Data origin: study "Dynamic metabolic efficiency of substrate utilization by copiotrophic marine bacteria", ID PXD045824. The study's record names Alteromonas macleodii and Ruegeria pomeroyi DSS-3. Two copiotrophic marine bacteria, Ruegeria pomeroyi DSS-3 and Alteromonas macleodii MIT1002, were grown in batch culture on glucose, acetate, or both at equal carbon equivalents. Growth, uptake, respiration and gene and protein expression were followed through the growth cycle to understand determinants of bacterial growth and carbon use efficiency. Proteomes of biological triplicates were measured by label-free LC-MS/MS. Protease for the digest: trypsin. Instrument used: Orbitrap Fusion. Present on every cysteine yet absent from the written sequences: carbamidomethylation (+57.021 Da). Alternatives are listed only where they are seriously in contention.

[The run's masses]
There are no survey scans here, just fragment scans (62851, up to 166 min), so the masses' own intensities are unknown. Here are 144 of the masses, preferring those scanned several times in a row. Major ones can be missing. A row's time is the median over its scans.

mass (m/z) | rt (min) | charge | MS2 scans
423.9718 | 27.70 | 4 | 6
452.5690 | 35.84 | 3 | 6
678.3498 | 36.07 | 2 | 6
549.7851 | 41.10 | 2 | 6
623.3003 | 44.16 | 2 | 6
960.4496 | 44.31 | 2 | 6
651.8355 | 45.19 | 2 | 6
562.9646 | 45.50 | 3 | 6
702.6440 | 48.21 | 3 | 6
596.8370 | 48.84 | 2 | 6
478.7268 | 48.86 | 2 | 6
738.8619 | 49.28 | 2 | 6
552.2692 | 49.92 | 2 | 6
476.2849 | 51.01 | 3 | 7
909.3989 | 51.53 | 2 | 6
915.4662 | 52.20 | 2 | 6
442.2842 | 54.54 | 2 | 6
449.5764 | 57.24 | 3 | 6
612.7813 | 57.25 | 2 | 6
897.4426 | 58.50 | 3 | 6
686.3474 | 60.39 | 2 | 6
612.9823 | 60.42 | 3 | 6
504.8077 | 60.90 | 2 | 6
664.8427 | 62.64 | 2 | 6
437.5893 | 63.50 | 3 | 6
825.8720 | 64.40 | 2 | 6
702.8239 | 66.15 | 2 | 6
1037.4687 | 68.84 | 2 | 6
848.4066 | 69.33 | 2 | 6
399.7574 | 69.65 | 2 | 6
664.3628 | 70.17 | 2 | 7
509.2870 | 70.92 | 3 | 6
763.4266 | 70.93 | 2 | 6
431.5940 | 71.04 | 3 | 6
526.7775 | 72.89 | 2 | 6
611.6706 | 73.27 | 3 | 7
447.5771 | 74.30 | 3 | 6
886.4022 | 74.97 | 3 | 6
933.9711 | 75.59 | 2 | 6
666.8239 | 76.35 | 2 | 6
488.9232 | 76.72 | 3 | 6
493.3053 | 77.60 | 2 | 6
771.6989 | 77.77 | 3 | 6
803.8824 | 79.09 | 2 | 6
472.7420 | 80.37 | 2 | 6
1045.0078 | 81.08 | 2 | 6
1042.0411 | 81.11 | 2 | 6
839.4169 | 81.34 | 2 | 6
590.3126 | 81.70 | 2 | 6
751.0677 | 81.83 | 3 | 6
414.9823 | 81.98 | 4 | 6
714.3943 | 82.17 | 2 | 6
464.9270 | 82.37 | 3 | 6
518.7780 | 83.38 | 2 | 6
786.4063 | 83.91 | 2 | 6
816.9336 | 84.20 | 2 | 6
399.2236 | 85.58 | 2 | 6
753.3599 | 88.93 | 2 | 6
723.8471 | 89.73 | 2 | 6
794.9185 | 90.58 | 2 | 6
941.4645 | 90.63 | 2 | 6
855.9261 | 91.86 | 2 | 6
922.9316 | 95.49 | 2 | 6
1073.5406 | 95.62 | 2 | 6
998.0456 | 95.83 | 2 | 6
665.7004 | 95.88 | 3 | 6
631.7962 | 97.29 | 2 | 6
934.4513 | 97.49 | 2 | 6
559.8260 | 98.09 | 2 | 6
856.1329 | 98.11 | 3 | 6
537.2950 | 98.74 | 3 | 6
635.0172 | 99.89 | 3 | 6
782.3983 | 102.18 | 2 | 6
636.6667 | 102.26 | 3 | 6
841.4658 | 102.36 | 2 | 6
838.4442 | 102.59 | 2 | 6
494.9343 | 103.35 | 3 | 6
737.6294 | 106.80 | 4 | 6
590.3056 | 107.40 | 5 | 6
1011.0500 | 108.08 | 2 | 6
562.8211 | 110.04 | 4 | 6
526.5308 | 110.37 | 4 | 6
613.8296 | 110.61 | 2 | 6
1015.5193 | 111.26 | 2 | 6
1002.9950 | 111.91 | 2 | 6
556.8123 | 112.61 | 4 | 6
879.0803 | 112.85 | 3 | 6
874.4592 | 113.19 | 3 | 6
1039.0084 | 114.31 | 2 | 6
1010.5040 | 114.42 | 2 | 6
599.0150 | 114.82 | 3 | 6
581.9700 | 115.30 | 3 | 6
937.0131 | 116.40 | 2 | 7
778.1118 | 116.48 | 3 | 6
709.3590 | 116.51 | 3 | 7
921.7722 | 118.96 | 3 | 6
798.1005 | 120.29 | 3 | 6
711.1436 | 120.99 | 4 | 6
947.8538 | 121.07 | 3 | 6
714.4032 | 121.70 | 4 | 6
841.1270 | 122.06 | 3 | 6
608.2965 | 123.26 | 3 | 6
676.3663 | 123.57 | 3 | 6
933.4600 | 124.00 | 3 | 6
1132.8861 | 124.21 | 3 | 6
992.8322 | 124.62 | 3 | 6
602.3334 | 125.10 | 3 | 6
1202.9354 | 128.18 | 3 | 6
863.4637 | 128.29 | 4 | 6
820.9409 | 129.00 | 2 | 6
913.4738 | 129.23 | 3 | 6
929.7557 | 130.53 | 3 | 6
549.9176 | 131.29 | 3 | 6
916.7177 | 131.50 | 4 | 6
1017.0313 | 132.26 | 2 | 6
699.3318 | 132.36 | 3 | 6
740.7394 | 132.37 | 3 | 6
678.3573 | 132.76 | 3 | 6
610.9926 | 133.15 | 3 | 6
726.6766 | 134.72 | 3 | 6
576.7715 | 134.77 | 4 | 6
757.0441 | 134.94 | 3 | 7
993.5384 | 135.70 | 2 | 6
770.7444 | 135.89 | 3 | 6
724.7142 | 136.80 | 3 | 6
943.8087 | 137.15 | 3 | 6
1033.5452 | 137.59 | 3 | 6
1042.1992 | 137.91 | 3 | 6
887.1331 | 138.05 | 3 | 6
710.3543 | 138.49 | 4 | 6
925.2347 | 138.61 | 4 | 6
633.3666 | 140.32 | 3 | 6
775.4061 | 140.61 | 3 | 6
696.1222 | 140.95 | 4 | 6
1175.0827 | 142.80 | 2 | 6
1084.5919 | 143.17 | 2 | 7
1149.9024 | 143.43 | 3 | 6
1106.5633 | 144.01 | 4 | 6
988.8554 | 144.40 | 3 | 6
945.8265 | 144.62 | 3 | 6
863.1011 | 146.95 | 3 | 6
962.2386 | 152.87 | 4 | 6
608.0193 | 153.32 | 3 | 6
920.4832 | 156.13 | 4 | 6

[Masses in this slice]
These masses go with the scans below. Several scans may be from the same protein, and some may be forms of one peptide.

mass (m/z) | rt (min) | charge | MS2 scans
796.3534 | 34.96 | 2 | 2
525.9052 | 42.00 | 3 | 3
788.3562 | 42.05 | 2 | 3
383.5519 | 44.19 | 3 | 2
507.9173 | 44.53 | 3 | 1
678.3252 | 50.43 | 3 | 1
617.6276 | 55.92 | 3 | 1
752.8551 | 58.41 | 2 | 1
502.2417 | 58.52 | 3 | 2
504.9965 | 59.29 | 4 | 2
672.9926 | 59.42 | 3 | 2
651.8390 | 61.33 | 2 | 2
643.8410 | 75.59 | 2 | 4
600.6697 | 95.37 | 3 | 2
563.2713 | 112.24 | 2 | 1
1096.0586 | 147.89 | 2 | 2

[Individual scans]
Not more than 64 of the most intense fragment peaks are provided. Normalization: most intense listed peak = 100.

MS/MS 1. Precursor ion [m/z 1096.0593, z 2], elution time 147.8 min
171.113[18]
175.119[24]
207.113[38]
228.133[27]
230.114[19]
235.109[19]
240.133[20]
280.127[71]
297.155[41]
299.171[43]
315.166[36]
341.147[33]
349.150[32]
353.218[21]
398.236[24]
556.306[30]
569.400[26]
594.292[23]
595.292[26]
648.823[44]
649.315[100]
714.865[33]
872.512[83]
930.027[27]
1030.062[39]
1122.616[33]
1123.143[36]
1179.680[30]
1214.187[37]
Proposed peptides: {"IGQVGTPDQMSSLLAVLNSFGG": 0.90}
Source protein: R body protein RebB-like protein (SPOA0398, Q5LKI3)
Explained peaks: 171.11: b2, 280.13: y3, 297.16: internal LNS-H2O, 299.17: b3, 315.17: internal LNS, 341.15: internal PDQ, 349.15: y4-H2O, 398.24: b4, 556.31: b6, 594.29: y6

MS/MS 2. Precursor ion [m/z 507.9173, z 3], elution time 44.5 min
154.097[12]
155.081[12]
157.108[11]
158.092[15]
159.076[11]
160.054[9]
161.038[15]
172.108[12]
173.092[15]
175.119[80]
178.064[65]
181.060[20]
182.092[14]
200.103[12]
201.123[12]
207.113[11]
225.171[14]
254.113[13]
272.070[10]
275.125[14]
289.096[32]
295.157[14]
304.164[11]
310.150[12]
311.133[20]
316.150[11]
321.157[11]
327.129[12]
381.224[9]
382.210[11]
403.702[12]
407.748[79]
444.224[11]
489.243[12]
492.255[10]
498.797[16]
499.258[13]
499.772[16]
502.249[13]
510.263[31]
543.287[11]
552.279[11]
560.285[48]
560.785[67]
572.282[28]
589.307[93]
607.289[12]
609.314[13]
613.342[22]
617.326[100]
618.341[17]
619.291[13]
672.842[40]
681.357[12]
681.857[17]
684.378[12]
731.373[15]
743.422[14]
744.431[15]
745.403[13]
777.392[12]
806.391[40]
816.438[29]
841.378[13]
Proposed peptides: {"CQLTGRPHAYYR": 0.99}
Source protein: Small ribosomal subunit protein uS14 (rpsN, Q5LW45)
Explained peaks: 157.11: y1-H2O, 158.09: y1-NH3, 175.12: y1, 272.07: b2-NH3, 289.10: b2, 321.16: y2-NH3, 403.70: y6++, 510.26: y8++, 560.79: y9++, 572.28: y4, 617.33: y10++, 672.84: y11-NH3++, 681.36: y11++, 681.86: y11++ isotope, 806.39: y6

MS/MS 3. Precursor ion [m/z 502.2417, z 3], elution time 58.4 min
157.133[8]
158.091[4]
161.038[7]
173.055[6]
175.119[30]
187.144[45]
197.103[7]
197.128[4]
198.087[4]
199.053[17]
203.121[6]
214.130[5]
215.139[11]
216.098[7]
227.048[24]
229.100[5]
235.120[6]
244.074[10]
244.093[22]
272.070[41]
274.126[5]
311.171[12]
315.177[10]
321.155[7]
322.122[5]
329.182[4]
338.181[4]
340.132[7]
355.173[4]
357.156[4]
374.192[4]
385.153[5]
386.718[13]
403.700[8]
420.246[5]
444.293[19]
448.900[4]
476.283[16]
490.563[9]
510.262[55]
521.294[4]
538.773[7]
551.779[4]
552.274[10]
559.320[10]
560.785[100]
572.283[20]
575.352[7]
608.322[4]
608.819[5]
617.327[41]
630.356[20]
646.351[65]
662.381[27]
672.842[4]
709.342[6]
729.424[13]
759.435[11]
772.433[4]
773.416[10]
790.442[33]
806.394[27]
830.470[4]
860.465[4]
Against scan 2, the neutral mass is about 17.03 Da lighter. Recurring here: that scan's y1, y4, y6, y6++, y8++, y9++ and y10++. Shifted by that mass, divided by the ion's charge: that scan's b2 to 272.07, y11++ to 672.84.
Proposed peptides: {"CQ[-17.0265]LTGRPHAYYR": 0.90}
Source protein: Small ribosomal subunit protein uS14 (rpsN, Q5LW45)
Explained peaks: 158.09: y1-NH3, 175.12: y1, 187.14: internal LT-CO, 197.13: internal LT-H2O, 214.13: internal GR, 215.14: internal LT, 235.12: internal PH, 244.07: a2, 272.07: b2, 315.18: internal TGR, 321.16: y2-NH3, 338.18: y2, 355.17: y5++, 357.16: a3, 374.19: y9+++, 385.15: b3, 403.70: y6++, 448.90: y11+++, 510.26: y8++, 551.78: y9-H2O++, 552.27: y9-NH3++, 560.79: y9++, 572.28: y4, 608.32: y10-H2O++, 608.82: y10-NH3++, 617.33: y10++, 672.84: y11++, 709.34: y5, 806.39: y6

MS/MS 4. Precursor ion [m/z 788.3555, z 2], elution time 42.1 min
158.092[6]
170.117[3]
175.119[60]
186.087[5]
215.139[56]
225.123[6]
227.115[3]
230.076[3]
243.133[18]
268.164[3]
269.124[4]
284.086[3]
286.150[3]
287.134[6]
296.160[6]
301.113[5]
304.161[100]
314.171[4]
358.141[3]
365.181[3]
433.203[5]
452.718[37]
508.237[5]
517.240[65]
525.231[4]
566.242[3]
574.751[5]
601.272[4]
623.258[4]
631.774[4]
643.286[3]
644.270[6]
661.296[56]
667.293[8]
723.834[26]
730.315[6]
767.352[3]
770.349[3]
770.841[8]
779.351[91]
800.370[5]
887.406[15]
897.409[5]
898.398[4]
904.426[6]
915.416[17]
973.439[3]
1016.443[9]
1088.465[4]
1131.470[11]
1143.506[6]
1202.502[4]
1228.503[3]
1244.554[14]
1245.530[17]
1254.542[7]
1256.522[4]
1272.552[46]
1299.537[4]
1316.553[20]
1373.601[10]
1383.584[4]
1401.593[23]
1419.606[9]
Proposed peptides: {"EIANDESRPMEER": 0.99}
Source protein: Small ribosomal subunit protein uS14 (rpsN, Q5LW45)
Explained peaks: 158.09: y1-NH3, 175.12: y1, 186.09: internal AN, 215.14: a2, 225.12: b2-H2O, 230.08: internal ND, 243.13: b2, 286.15: y2-H2O, 287.13: y2-NH3, 296.16: b3-H2O, 301.11: internal AND, 304.16: y2, 314.17: b3, 358.14: internal PME, 433.20: y3, 452.72: y7++, 508.24: y8-H2O++, 517.24: y8++, 525.23: b5-H2O, 566.24: y9-NH3++, 574.75: y9++, 623.26: y10-NH3++, 631.77: y10++, 643.29: y5-H2O, 644.27: y5-NH3, 661.30: y5, 667.29: y11++, 723.83: y12++, 779.35: precursor-H2O++, 800.37: y6-NH3, 887.41: y7-NH3, 897.41: b8-H2O, 904.43: y7, 915.42: b8, 1016.44: y8-NH3, 1131.47: y9-NH3, 1143.51: b10, 1244.55: a11, 1254.54: b11-H2O, 1272.55: b11, 1316.55: y11-NH3, 1373.60: a12, 1383.58: b12-H2O, 1401.59: b12

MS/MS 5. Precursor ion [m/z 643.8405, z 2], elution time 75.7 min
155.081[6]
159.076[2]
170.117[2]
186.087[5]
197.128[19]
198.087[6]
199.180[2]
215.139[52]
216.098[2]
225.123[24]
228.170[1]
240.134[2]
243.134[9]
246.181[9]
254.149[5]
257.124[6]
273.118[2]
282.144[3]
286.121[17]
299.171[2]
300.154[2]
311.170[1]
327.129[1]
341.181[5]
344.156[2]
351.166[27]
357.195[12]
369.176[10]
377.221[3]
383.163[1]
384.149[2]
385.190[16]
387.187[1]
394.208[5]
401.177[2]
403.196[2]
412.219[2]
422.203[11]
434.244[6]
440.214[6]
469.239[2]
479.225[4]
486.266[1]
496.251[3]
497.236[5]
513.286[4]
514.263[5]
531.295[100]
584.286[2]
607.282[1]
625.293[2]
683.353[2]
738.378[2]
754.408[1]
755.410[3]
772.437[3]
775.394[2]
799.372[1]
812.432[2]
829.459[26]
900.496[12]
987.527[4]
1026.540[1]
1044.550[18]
Proposed peptides: {"ELGSAGQIPGMVK": 0.99}
Source protein: Small ribosomal subunit protein uS14 (rpsN, Q5LW45)
Explained peaks: 155.08: internal PG, 159.08: internal SA, 186.09: internal GQ, 198.09: internal GSA-H2O, 215.14: a2, 216.10: internal GSA, 225.12: b2-H2O, 228.17: y2-H2O, 243.13: b2, 246.18: y2, 257.12: internal AGQ, 273.12: internal GSAG, 282.14: b3-H2O, 286.12: internal PGM, 299.17: internal GQI, 300.15: b3, 344.16: internal SAGQ, 369.18: b4-H2O, 377.22: y3, 385.19: internal PGMV, 387.19: b4, 434.24: y4, 440.21: b5-H2O, 497.24: b6-H2O, 531.30: y5, 625.29: b7-H2O, 738.38: b8-H2O, 755.41: y7-NH3, 772.44: y7, 812.43: y8-NH3, 829.46: y8, 900.50: y9, 987.53: y10, 1026.54: y11-H2O, 1044.55: y11

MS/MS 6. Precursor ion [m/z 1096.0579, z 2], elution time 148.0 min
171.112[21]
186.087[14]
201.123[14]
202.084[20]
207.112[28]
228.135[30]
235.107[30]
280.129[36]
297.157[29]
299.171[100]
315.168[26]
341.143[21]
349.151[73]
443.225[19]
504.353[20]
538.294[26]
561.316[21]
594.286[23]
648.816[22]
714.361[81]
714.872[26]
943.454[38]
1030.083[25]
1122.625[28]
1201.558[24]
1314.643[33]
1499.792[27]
The same precursor as scan 1 and at about the same time. Recurring here: scan 1's b2, b3, y3 and y6.
Proposed peptides: {"IGQVGTPDQMSSLLAVLNSFGG": 0.90}
Source protein: R body protein RebB-like protein (SPOA0398, Q5LKI3)
Explained peaks: 171.11: b2, 280.13: y3, 297.16: internal LNS-H2O, 299.17: b3, 315.17: internal LNS, 341.14: internal PDQ, 349.15: y4-H2O, 538.29: b6-H2O, 594.29: y6, 1201.56: b12, 1314.64: b13

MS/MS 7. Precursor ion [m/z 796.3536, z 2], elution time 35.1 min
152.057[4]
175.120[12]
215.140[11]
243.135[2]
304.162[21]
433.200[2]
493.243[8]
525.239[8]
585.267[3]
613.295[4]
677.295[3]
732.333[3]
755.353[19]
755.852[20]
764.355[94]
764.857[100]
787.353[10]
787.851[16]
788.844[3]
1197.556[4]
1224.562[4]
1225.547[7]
Compared with scan 4, this peptide measures about 16.00 Da heavier. The peaks in common include scan 4's b2, y1 and y2. Shifted by that mass, divided by the ion's charge: that scan's y5 to 677.30, y8++ to 525.24.
Proposed peptides: {"EIANDESRPM[+15.9949]EER": 0.99}
Source protein: Small ribosomal subunit protein uS14 (rpsN, Q5LW45)
Explained peaks: 175.12: y1, 215.14: a2, 243.14: b2, 304.16: y2, 493.24: y8-CH4SO++, 525.24: y8++, 613.30: y5-CH4SO, 677.30: y5, 764.36: precursor-CH4SO++, 764.86: precursor-CH4SO++ isotope, 787.35: precursor-H2O++, 787.85: precursor-NH3++

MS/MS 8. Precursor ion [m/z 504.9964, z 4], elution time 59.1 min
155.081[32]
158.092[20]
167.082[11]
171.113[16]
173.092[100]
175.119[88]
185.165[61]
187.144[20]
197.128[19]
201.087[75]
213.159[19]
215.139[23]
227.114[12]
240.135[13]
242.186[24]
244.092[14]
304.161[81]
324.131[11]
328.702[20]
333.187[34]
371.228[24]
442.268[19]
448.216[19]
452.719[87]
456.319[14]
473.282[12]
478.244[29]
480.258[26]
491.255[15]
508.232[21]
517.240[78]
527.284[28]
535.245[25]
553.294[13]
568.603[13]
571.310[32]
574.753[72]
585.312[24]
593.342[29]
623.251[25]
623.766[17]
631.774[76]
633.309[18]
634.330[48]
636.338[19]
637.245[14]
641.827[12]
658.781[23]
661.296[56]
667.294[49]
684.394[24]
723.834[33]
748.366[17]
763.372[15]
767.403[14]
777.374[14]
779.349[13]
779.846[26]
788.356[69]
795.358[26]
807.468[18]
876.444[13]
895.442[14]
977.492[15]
Against scan 4, this peptide measures about 441.26 Da heavier. The peaks in common include that scan's y2, y5, y7++, y8++, y9++, y10++, y11++ and y12++. Shifted by that mass: that scan's b2 to 684.39 (b6 here).
Proposed peptides: {"AELKEIANDESRPMEER": 0.99}
Source protein: Small ribosomal subunit protein uS14 (rpsN, Q5LW45)
Explained peaks: 158.09: y1-NH3, 173.09: a2, 175.12: y1, 201.09: b2, 242.19: internal LK, 304.16: y2, 371.23: internal ELK, 442.27: b4, 452.72: y7++, 508.23: y8-H2O++, 517.24: y8++, 553.29: b5-H2O, 568.60: y14+++, 571.31: b5, 574.75: y9++, 631.77: y10++, 658.78: y11-NH3++, 661.30: y5, 667.29: y11++, 684.39: b6, 723.83: y12++, 779.35: y13-H2O++, 779.85: y13-NH3++, 788.36: y13++
Probable co-eluting peptide: LVDAHTVELSDGTR [z=3] - 213.16: b2, 333.19: y3, 448.22: y4, 535.25: y5, 777.37: y7, 876.44: y8, 977.49: y9

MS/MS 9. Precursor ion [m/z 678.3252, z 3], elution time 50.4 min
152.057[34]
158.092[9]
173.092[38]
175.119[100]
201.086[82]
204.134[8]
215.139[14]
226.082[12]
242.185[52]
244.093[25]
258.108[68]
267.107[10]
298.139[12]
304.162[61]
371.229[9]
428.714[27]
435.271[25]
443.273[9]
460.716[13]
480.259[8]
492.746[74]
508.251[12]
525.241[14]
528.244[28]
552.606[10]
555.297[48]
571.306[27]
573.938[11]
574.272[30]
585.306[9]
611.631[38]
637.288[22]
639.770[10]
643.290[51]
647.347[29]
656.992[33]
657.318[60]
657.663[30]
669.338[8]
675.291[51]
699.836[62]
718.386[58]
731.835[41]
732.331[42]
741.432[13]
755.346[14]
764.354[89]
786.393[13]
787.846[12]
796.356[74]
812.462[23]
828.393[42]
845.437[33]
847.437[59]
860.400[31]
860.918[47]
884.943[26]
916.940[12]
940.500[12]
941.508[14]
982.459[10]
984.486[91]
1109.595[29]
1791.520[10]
Against scan 8, this peptide measures about 16.00 Da heavier. The peaks in common include scan 8's b2, b5, y1 and y2. Shifted by that mass, divided by the ion's charge: scan 8's y7++ to 460.72, y8++ to 525.24, y10++ to 639.77, y11++ to 675.29, y12++ to 731.84.
Proposed peptides: {"AELKEIANDESRPM[+15.9949]EER": 0.99}
Source protein: Small ribosomal subunit protein uS14 (rpsN, Q5LW45)
Explained peaks: 158.09: y1-NH3, 173.09: a2, 175.12: y1, 201.09: b2, 304.16: y2, 371.23: internal ELK, 428.71: y7-CH4SO++, 460.72: y7++, 492.75: b9++, 525.24: y8++, 571.31: b5, 573.94: y14+++, 611.63: y15+++, 639.77: y10++, 643.29: y11-CH4SO++, 656.99: precursor-CH4SO+++, 675.29: y11++, 699.84: y12-CH4SO++, 731.84: y12++, 732.33: y12++ isotope, 764.35: y13-CH4SO++, 787.85: y13-NH3++, 796.36: y13++, 860.40: y14++, 884.94: y15-CH4SO++, 916.94: y15++, 984.49: b9

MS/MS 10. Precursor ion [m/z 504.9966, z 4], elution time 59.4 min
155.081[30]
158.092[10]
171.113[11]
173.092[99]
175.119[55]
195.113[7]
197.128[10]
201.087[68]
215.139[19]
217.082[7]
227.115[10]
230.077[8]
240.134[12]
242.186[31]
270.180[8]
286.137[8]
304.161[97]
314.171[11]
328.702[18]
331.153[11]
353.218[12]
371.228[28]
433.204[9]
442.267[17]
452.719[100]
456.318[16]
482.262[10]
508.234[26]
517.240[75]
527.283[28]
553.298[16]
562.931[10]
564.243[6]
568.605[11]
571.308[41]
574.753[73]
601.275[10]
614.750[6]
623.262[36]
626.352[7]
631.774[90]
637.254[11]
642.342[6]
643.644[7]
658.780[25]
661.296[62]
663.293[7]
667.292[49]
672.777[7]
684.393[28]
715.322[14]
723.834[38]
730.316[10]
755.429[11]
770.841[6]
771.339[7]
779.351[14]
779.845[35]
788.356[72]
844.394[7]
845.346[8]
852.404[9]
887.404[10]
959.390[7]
The same precursor as scan 8 and at about the same time. Recurring here: that scan's y7++, y8++, y9++, y10++, y11++, y12++, y13++ and y14+++.
Proposed peptides: {"AELKEIANDESRPMEER": 0.99}
Source protein: Small ribosomal subunit protein uS14 (rpsN, Q5LW45)
Explained peaks: 158.09: y1-NH3, 173.09: a2, 175.12: y1, 201.09: b2, 217.08: internal ES, 230.08: internal ND, 242.19: internal LK, 304.16: y2, 314.17: b3, 331.15: y5++, 353.22: internal ELK-H2O, 371.23: internal ELK, 433.20: y3, 442.27: b4, 452.72: y7++, 508.23: y8-H2O++, 517.24: y8++, 553.30: b5-H2O, 564.24: y4, 568.61: y14+++, 571.31: b5, 574.75: y9++, 623.26: y10-NH3++, 631.77: y10++, 658.78: y11-NH3++, 661.30: y5, 667.29: y11++, 684.39: b6, 715.32: y12-NH3++, 723.83: y12++, 755.43: b7, 779.35: y13-H2O++, 779.85: y13-NH3++, 788.36: y13++, 852.40: y14++, 887.40: y7-NH3

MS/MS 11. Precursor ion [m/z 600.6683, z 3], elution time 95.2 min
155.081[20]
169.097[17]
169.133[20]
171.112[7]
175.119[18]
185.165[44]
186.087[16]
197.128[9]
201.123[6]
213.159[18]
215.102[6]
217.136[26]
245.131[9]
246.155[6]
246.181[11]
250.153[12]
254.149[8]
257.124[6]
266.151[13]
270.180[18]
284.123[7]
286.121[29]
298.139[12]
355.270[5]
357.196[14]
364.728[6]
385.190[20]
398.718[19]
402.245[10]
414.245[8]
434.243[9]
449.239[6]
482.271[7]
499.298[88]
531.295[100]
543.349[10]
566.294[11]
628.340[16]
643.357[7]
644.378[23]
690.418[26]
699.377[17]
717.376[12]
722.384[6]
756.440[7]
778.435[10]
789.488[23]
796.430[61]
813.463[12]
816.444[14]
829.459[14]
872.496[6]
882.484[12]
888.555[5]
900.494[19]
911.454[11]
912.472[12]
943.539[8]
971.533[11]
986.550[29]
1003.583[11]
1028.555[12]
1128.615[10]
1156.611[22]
Compared with scan 5, the neutral mass is about 513.32 Da heavier. The peaks in common include that scan's y2, y4, y5 and y8. Shifted by that mass: that scan's b2 to 756.44 (b6 here), b3 to 813.46 (b7 here), b4 to 900.49 (b8 here).
Proposed peptides: {"IMLRELGSAGQIPGMVK": 0.99}
Source protein: Small ribosomal subunit protein uS14 (rpsN, Q5LW45)
Explained peaks: 217.14: a2, 245.13: b2, 246.18: y2, 257.12: internal AGQ, 266.15: y5++, 286.12: internal PGM, 385.19: internal PGMV, 398.72: b7-NH3++, 434.24: y4, 531.30: y5, 643.36: b5, 644.38: y6, 756.44: b6, 778.44: y15++, 796.43: b7-NH3, 813.46: b7, 829.46: y8, 872.50: a8, 882.48: b8-H2O, 900.49: b8, 943.54: a9, 971.53: b9, 1028.56: b10, 1128.62: a11, 1156.61: b11

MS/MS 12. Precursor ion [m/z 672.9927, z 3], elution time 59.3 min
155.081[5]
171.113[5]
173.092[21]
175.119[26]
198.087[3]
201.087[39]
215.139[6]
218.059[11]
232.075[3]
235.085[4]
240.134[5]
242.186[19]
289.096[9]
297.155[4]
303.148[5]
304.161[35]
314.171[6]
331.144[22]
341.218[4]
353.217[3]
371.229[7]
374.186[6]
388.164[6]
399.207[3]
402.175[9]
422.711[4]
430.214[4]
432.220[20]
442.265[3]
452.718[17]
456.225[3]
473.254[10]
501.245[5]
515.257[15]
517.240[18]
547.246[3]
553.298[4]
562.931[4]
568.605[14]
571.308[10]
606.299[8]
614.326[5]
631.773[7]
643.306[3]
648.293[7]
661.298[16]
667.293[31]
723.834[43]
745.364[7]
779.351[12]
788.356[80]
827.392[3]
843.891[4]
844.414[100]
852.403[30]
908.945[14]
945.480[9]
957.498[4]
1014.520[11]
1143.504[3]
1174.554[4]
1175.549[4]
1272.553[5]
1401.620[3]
The same neutral mass as scan 8, in a different charge state and at about the same time. The peaks in common include that scan's y5, y7++, y8++, y10++, y11++, y12++, y13++ and y14+++.
Proposed peptides: {"AELKEIANDESRPMEER": 0.99}
Source protein: Small ribosomal subunit protein uS14 (rpsN, Q5LW45)
Explained peaks: 173.09: a2, 175.12: y1, 201.09: b2, 242.19: internal LK, 304.16: y2, 314.17: b3, 353.22: internal ELK-H2O, 371.23: internal ELK, 442.27: b4, 452.72: y7++, 517.24: y8++, 553.30: b5-H2O, 568.61: y14+++, 571.31: b5, 606.30: y15+++, 631.77: y10++, 661.30: y5, 667.29: y11++, 723.83: y12++, 779.35: y13-H2O++, 788.36: y13++, 843.89: y14-NH3++, 852.40: y14++, 908.95: y15++

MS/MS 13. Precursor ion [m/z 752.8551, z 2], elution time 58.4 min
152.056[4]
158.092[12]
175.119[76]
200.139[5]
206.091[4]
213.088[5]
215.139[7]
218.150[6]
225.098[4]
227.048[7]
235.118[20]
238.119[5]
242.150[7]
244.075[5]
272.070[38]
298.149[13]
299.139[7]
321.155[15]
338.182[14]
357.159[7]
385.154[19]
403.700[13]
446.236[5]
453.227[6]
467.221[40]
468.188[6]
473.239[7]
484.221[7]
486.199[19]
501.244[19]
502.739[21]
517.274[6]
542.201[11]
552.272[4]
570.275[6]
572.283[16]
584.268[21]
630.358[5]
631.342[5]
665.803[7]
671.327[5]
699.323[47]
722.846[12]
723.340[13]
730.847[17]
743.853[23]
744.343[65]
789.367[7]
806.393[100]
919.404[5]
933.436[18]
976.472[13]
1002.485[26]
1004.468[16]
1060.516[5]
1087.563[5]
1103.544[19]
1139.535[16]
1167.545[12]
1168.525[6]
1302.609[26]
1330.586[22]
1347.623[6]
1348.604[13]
Same neutral mass as scan 3, in a different charge state and at about the same time. Shared peaks include that scan's b2, b3, y1, y2, y4, y6 and y6++.
Proposed peptides: {"CQ[-17.0265]LTGRPHAYYR": 0.75}
Source protein: Small ribosomal subunit protein uS14 (rpsN, Q5LW45), if the peptide is right
Explained peaks: 158.09: y1-NH3, 175.12: y1, 215.14: internal LT, 235.12: internal PH, 244.08: a2, 272.07: b2, 321.16: y2-NH3, 338.18: y2, 357.16: a3, 385.15: b3, 403.70: y6++, 467.22: b8++, 468.19: b4-H2O, 473.24: y7-NH3++, 484.22: y3-NH3, 486.20: b4, 501.24: y3, 502.74: b9++, 552.27: y9-NH3++, 572.28: y4, 584.27: b10++, 665.80: b11++, 671.33: a6, 699.32: b6, 743.85: precursor-H2O++, 744.34: precursor-NH3++, 789.37: y6-NH3, 806.39: y6, 933.44: b8, 976.47: a9, 1002.49: y8-NH3, 1004.47: b9, 1103.54: y9-NH3, 1139.54: a10, 1167.55: b10, 1302.61: a11, 1330.59: b11

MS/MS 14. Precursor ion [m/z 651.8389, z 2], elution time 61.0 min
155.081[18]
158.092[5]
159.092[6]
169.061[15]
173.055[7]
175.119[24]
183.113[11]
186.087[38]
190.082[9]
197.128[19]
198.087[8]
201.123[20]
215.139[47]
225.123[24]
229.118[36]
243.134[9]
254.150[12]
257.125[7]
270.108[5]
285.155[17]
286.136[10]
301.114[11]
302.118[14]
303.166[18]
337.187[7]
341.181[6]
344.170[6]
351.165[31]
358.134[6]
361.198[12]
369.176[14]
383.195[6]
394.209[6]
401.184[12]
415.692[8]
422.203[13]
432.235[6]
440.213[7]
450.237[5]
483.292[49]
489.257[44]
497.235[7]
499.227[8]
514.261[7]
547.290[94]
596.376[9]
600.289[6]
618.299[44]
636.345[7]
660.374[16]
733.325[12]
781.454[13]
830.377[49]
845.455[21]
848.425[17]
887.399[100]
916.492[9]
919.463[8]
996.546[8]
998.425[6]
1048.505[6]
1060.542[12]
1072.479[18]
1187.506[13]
Relative to scan 5, the neutral mass is about 16.00 Da heavier. The peaks in common include that scan's b2. Moved by the same mass: that scan's y4 to 450.24, y5 to 547.29, y8 to 845.46, y9 to 916.49, y11 to 1060.54.
Proposed peptides: {"ELGSAGQIPGM[+15.9949]VK": 0.99}
Source protein: Small ribosomal subunit protein uS14 (rpsN, Q5LW45)
Explained peaks: 215.14: a2, 225.12: b2-H2O, 243.13: b2, 257.13: internal AGQ, 302.12: internal PGM[+15.9949], 369.18: b4-H2O, 401.18: internal PGM[+15.9949]V, 440.21: b5-H2O, 450.24: y4, 483.29: y5-CH4SO, 497.24: b6-H2O, 547.29: y5, 596.38: y6-CH4SO, 660.37: y6, 781.45: y8-CH4SO, 845.46: y8, 916.49: y9, 996.55: y11-CH4SO, 1060.54: y11

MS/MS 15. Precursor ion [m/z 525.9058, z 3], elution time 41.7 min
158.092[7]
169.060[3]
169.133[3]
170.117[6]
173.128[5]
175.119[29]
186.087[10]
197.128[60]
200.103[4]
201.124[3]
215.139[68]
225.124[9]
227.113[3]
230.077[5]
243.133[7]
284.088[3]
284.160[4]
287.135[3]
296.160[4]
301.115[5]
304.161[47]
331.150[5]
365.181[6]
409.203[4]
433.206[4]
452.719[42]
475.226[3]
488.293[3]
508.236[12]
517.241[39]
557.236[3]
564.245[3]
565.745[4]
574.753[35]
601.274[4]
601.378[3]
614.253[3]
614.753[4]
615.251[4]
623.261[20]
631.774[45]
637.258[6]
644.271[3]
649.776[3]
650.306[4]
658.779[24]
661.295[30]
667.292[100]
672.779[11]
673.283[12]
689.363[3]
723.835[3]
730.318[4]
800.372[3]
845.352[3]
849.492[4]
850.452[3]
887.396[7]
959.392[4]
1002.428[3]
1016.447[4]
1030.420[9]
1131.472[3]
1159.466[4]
The same neutral mass as scan 4, at another charge and at about the same time. The peaks in common include scan 4's y3, y5, y7++, y8++, y9++, y10++, y11++ and y12++.
Proposed peptides: {"EIANDESRPMEER": 0.99}
Source protein: Small ribosomal subunit protein uS14 (rpsN, Q5LW45)
Explained peaks: 158.09: y1-NH3, 175.12: y1, 186.09: internal AN, 215.14: a2, 225.12: b2-H2O, 230.08: internal ND, 243.13: b2, 287.14: y2-NH3, 296.16: b3-H2O, 301.12: internal AND, 304.16: y2, 331.15: y5++, 409.20: y6++, 433.21: y3, 452.72: y7++, 508.24: y8-H2O++, 517.24: y8++, 564.25: y4, 565.75: y9-H2O++, 574.75: y9++, 623.26: y10-NH3++, 631.77: y10++, 644.27: y5-NH3, 658.78: y11-NH3++, 661.30: y5, 667.29: y11++, 723.84: y12++, 800.37: y6-NH3, 887.40: y7-NH3, 1016.45: y8-NH3, 1131.47: y9-NH3

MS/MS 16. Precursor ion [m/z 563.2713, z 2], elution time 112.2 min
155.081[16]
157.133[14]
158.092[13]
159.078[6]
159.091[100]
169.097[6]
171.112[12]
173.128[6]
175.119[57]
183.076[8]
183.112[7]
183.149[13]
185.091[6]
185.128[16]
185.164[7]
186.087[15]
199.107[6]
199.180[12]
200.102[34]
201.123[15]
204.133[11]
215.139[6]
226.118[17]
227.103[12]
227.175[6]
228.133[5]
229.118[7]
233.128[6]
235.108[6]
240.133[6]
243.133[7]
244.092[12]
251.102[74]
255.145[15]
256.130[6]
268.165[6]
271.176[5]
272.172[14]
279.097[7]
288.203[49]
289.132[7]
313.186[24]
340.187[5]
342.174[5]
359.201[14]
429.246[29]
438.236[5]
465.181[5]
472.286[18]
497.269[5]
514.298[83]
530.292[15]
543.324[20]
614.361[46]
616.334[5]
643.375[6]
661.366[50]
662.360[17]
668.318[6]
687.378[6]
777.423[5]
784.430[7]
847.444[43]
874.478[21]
Proposed peptides: {"DYWFPEIR": 0.99}
Source protein: Ferric iron ABC transporter, permease protein (SPO3288, Q5LNC4)
Explained peaks: 158.09: y1-NH3, 159.09: immonium W, 175.12: y1, 199.11: internal PE-CO, 215.14: internal EI-CO, 227.10: internal PE, 243.13: internal EI, 251.10: a2, 271.18: y2-NH3, 279.10: b2, 288.20: y2, 340.19: internal PEI, 465.18: b3, 497.27: y4-NH3, 514.30: y4, 661.37: y5, 847.44: y6

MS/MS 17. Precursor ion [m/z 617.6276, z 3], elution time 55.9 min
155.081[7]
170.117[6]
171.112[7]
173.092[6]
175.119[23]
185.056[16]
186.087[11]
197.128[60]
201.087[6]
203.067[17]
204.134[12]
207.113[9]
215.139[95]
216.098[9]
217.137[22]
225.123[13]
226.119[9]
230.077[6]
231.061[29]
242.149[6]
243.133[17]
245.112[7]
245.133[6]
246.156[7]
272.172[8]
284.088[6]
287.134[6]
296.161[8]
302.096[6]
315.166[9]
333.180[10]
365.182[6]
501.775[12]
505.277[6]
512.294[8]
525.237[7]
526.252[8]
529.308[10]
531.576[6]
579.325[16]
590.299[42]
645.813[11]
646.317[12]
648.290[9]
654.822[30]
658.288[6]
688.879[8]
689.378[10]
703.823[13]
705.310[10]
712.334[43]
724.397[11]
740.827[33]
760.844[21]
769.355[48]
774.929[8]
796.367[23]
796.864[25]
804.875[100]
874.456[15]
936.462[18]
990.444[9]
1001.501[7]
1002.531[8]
Compared with scan 4, the neutral mass is about 275.16 Da heavier. The peaks in common include that scan's b2. Shifted by that mass, divided by the ion's charge: that scan's y2 to 579.33 (y4 here), y5 to 936.46 (y7 here), y7++ to 590.30 (y9++ here), y8++ to 654.82 (y10++ here), y9++ to 712.33 (y11++ here).
Proposed peptides: {"EIANDESRPMEERFK": 0.99}
Source protein: Small ribosomal subunit protein uS14 (rpsN, Q5LW45)
Explained peaks: 186.09: internal AN, 215.14: a2, 225.12: b2-H2O, 230.08: internal ND, 243.13: b2, 296.16: b3-H2O, 579.33: y4, 590.30: y9++, 645.81: y10-H2O++, 646.32: y10-H2O++ isotope, 654.82: y10++, 703.82: y11-NH3++, 712.33: y11++, 760.84: y12-NH3++, 769.36: y12++, 796.37: y13-NH3++, 796.86: y13-NH3++ isotope, 804.88: y13++, 936.46: y7

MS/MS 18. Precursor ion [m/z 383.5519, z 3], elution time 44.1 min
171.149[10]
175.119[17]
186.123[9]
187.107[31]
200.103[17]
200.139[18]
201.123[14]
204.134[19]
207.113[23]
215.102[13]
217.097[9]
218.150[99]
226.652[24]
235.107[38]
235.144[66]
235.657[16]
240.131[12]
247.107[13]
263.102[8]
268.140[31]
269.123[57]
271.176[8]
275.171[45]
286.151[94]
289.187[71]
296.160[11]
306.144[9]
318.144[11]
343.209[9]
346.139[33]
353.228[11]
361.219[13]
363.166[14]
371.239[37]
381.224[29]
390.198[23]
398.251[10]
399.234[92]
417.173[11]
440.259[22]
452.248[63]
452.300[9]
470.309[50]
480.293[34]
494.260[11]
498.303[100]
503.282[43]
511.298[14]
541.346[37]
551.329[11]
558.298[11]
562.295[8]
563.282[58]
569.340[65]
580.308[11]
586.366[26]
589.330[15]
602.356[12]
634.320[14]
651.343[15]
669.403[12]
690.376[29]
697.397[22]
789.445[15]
Proposed peptides: {"ERLVAQYAAK": 0.99}
Source protein: Small ribosomal subunit protein uS14 (rpsN, Q5LW45)
Explained peaks: 200.10: internal AQ, 200.14: y2-H2O, 201.12: y2-NH3, 207.11: internal YA-CO, 218.15: y2, 235.11: internal YA, 268.14: b2-H2O, 269.12: b2-NH3, 271.18: y3-H2O, 286.15: b2, 289.19: y3, 306.14: internal YAA, 363.17: internal AQY, 371.24: a3, 381.22: b3-H2O, 399.23: b3, 452.25: y4, 470.31: a4, 480.29: b4-H2O, 498.30: b4, 541.35: a5, 551.33: b5-H2O, 563.28: y5-NH3, 569.34: b5, 580.31: y5, 634.32: y6-NH3, 651.34: y6, 669.40: a6, 697.40: b6

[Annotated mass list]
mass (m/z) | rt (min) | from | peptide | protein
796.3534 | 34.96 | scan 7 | EIANDESRPM[+15.9949]EER | rpsN
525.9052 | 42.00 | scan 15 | EIANDESRPMEER | rpsN
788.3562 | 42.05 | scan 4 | EIANDESRPMEER | rpsN
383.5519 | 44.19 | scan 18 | ERLVAQYAAK | rpsN
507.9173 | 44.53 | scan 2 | CQLTGRPHAYYR | rpsN
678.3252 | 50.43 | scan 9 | AELKEIANDESRPM[+15.9949]EER | rpsN
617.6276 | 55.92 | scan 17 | EIANDESRPMEERFK | rpsN
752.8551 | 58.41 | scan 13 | CQ[-17.0265]LTGRPHAYYR (uncertain) | rpsN, if the peptide is right
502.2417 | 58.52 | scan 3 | CQ[-17.0265]LTGRPHAYYR | rpsN
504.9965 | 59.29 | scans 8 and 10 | AELKEIANDESRPMEER | rpsN
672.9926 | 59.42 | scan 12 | AELKEIANDESRPMEER | rpsN
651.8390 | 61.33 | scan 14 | ELGSAGQIPGM[+15.9949]VK | rpsN
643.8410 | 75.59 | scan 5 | ELGSAGQIPGMVK | rpsN
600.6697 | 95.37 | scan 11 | IMLRELGSAGQIPGMVK | rpsN
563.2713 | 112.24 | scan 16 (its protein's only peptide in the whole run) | DYWFPEIR | Ferric iron ABC transporter, permease protein (Q5LNC4) (rests on one peptide)
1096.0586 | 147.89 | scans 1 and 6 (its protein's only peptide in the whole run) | IGQVGTPDQMSSLLAVLNSFGG | R body protein RebB-like protein (Q5LKI3) (rests on one peptide)

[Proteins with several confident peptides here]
- Scans 2, 3, 4, 5, 7, 8, 9, 10, 11, 12, 14, 15, 17 and 18: 7 peptides of Small ribosomal subunit protein uS14 (rpsN, Q5LW45). These scans cover residues 14-23, 25-43, 64-75 and 82-98 of its 101 residues. Scan 13 may belong here too.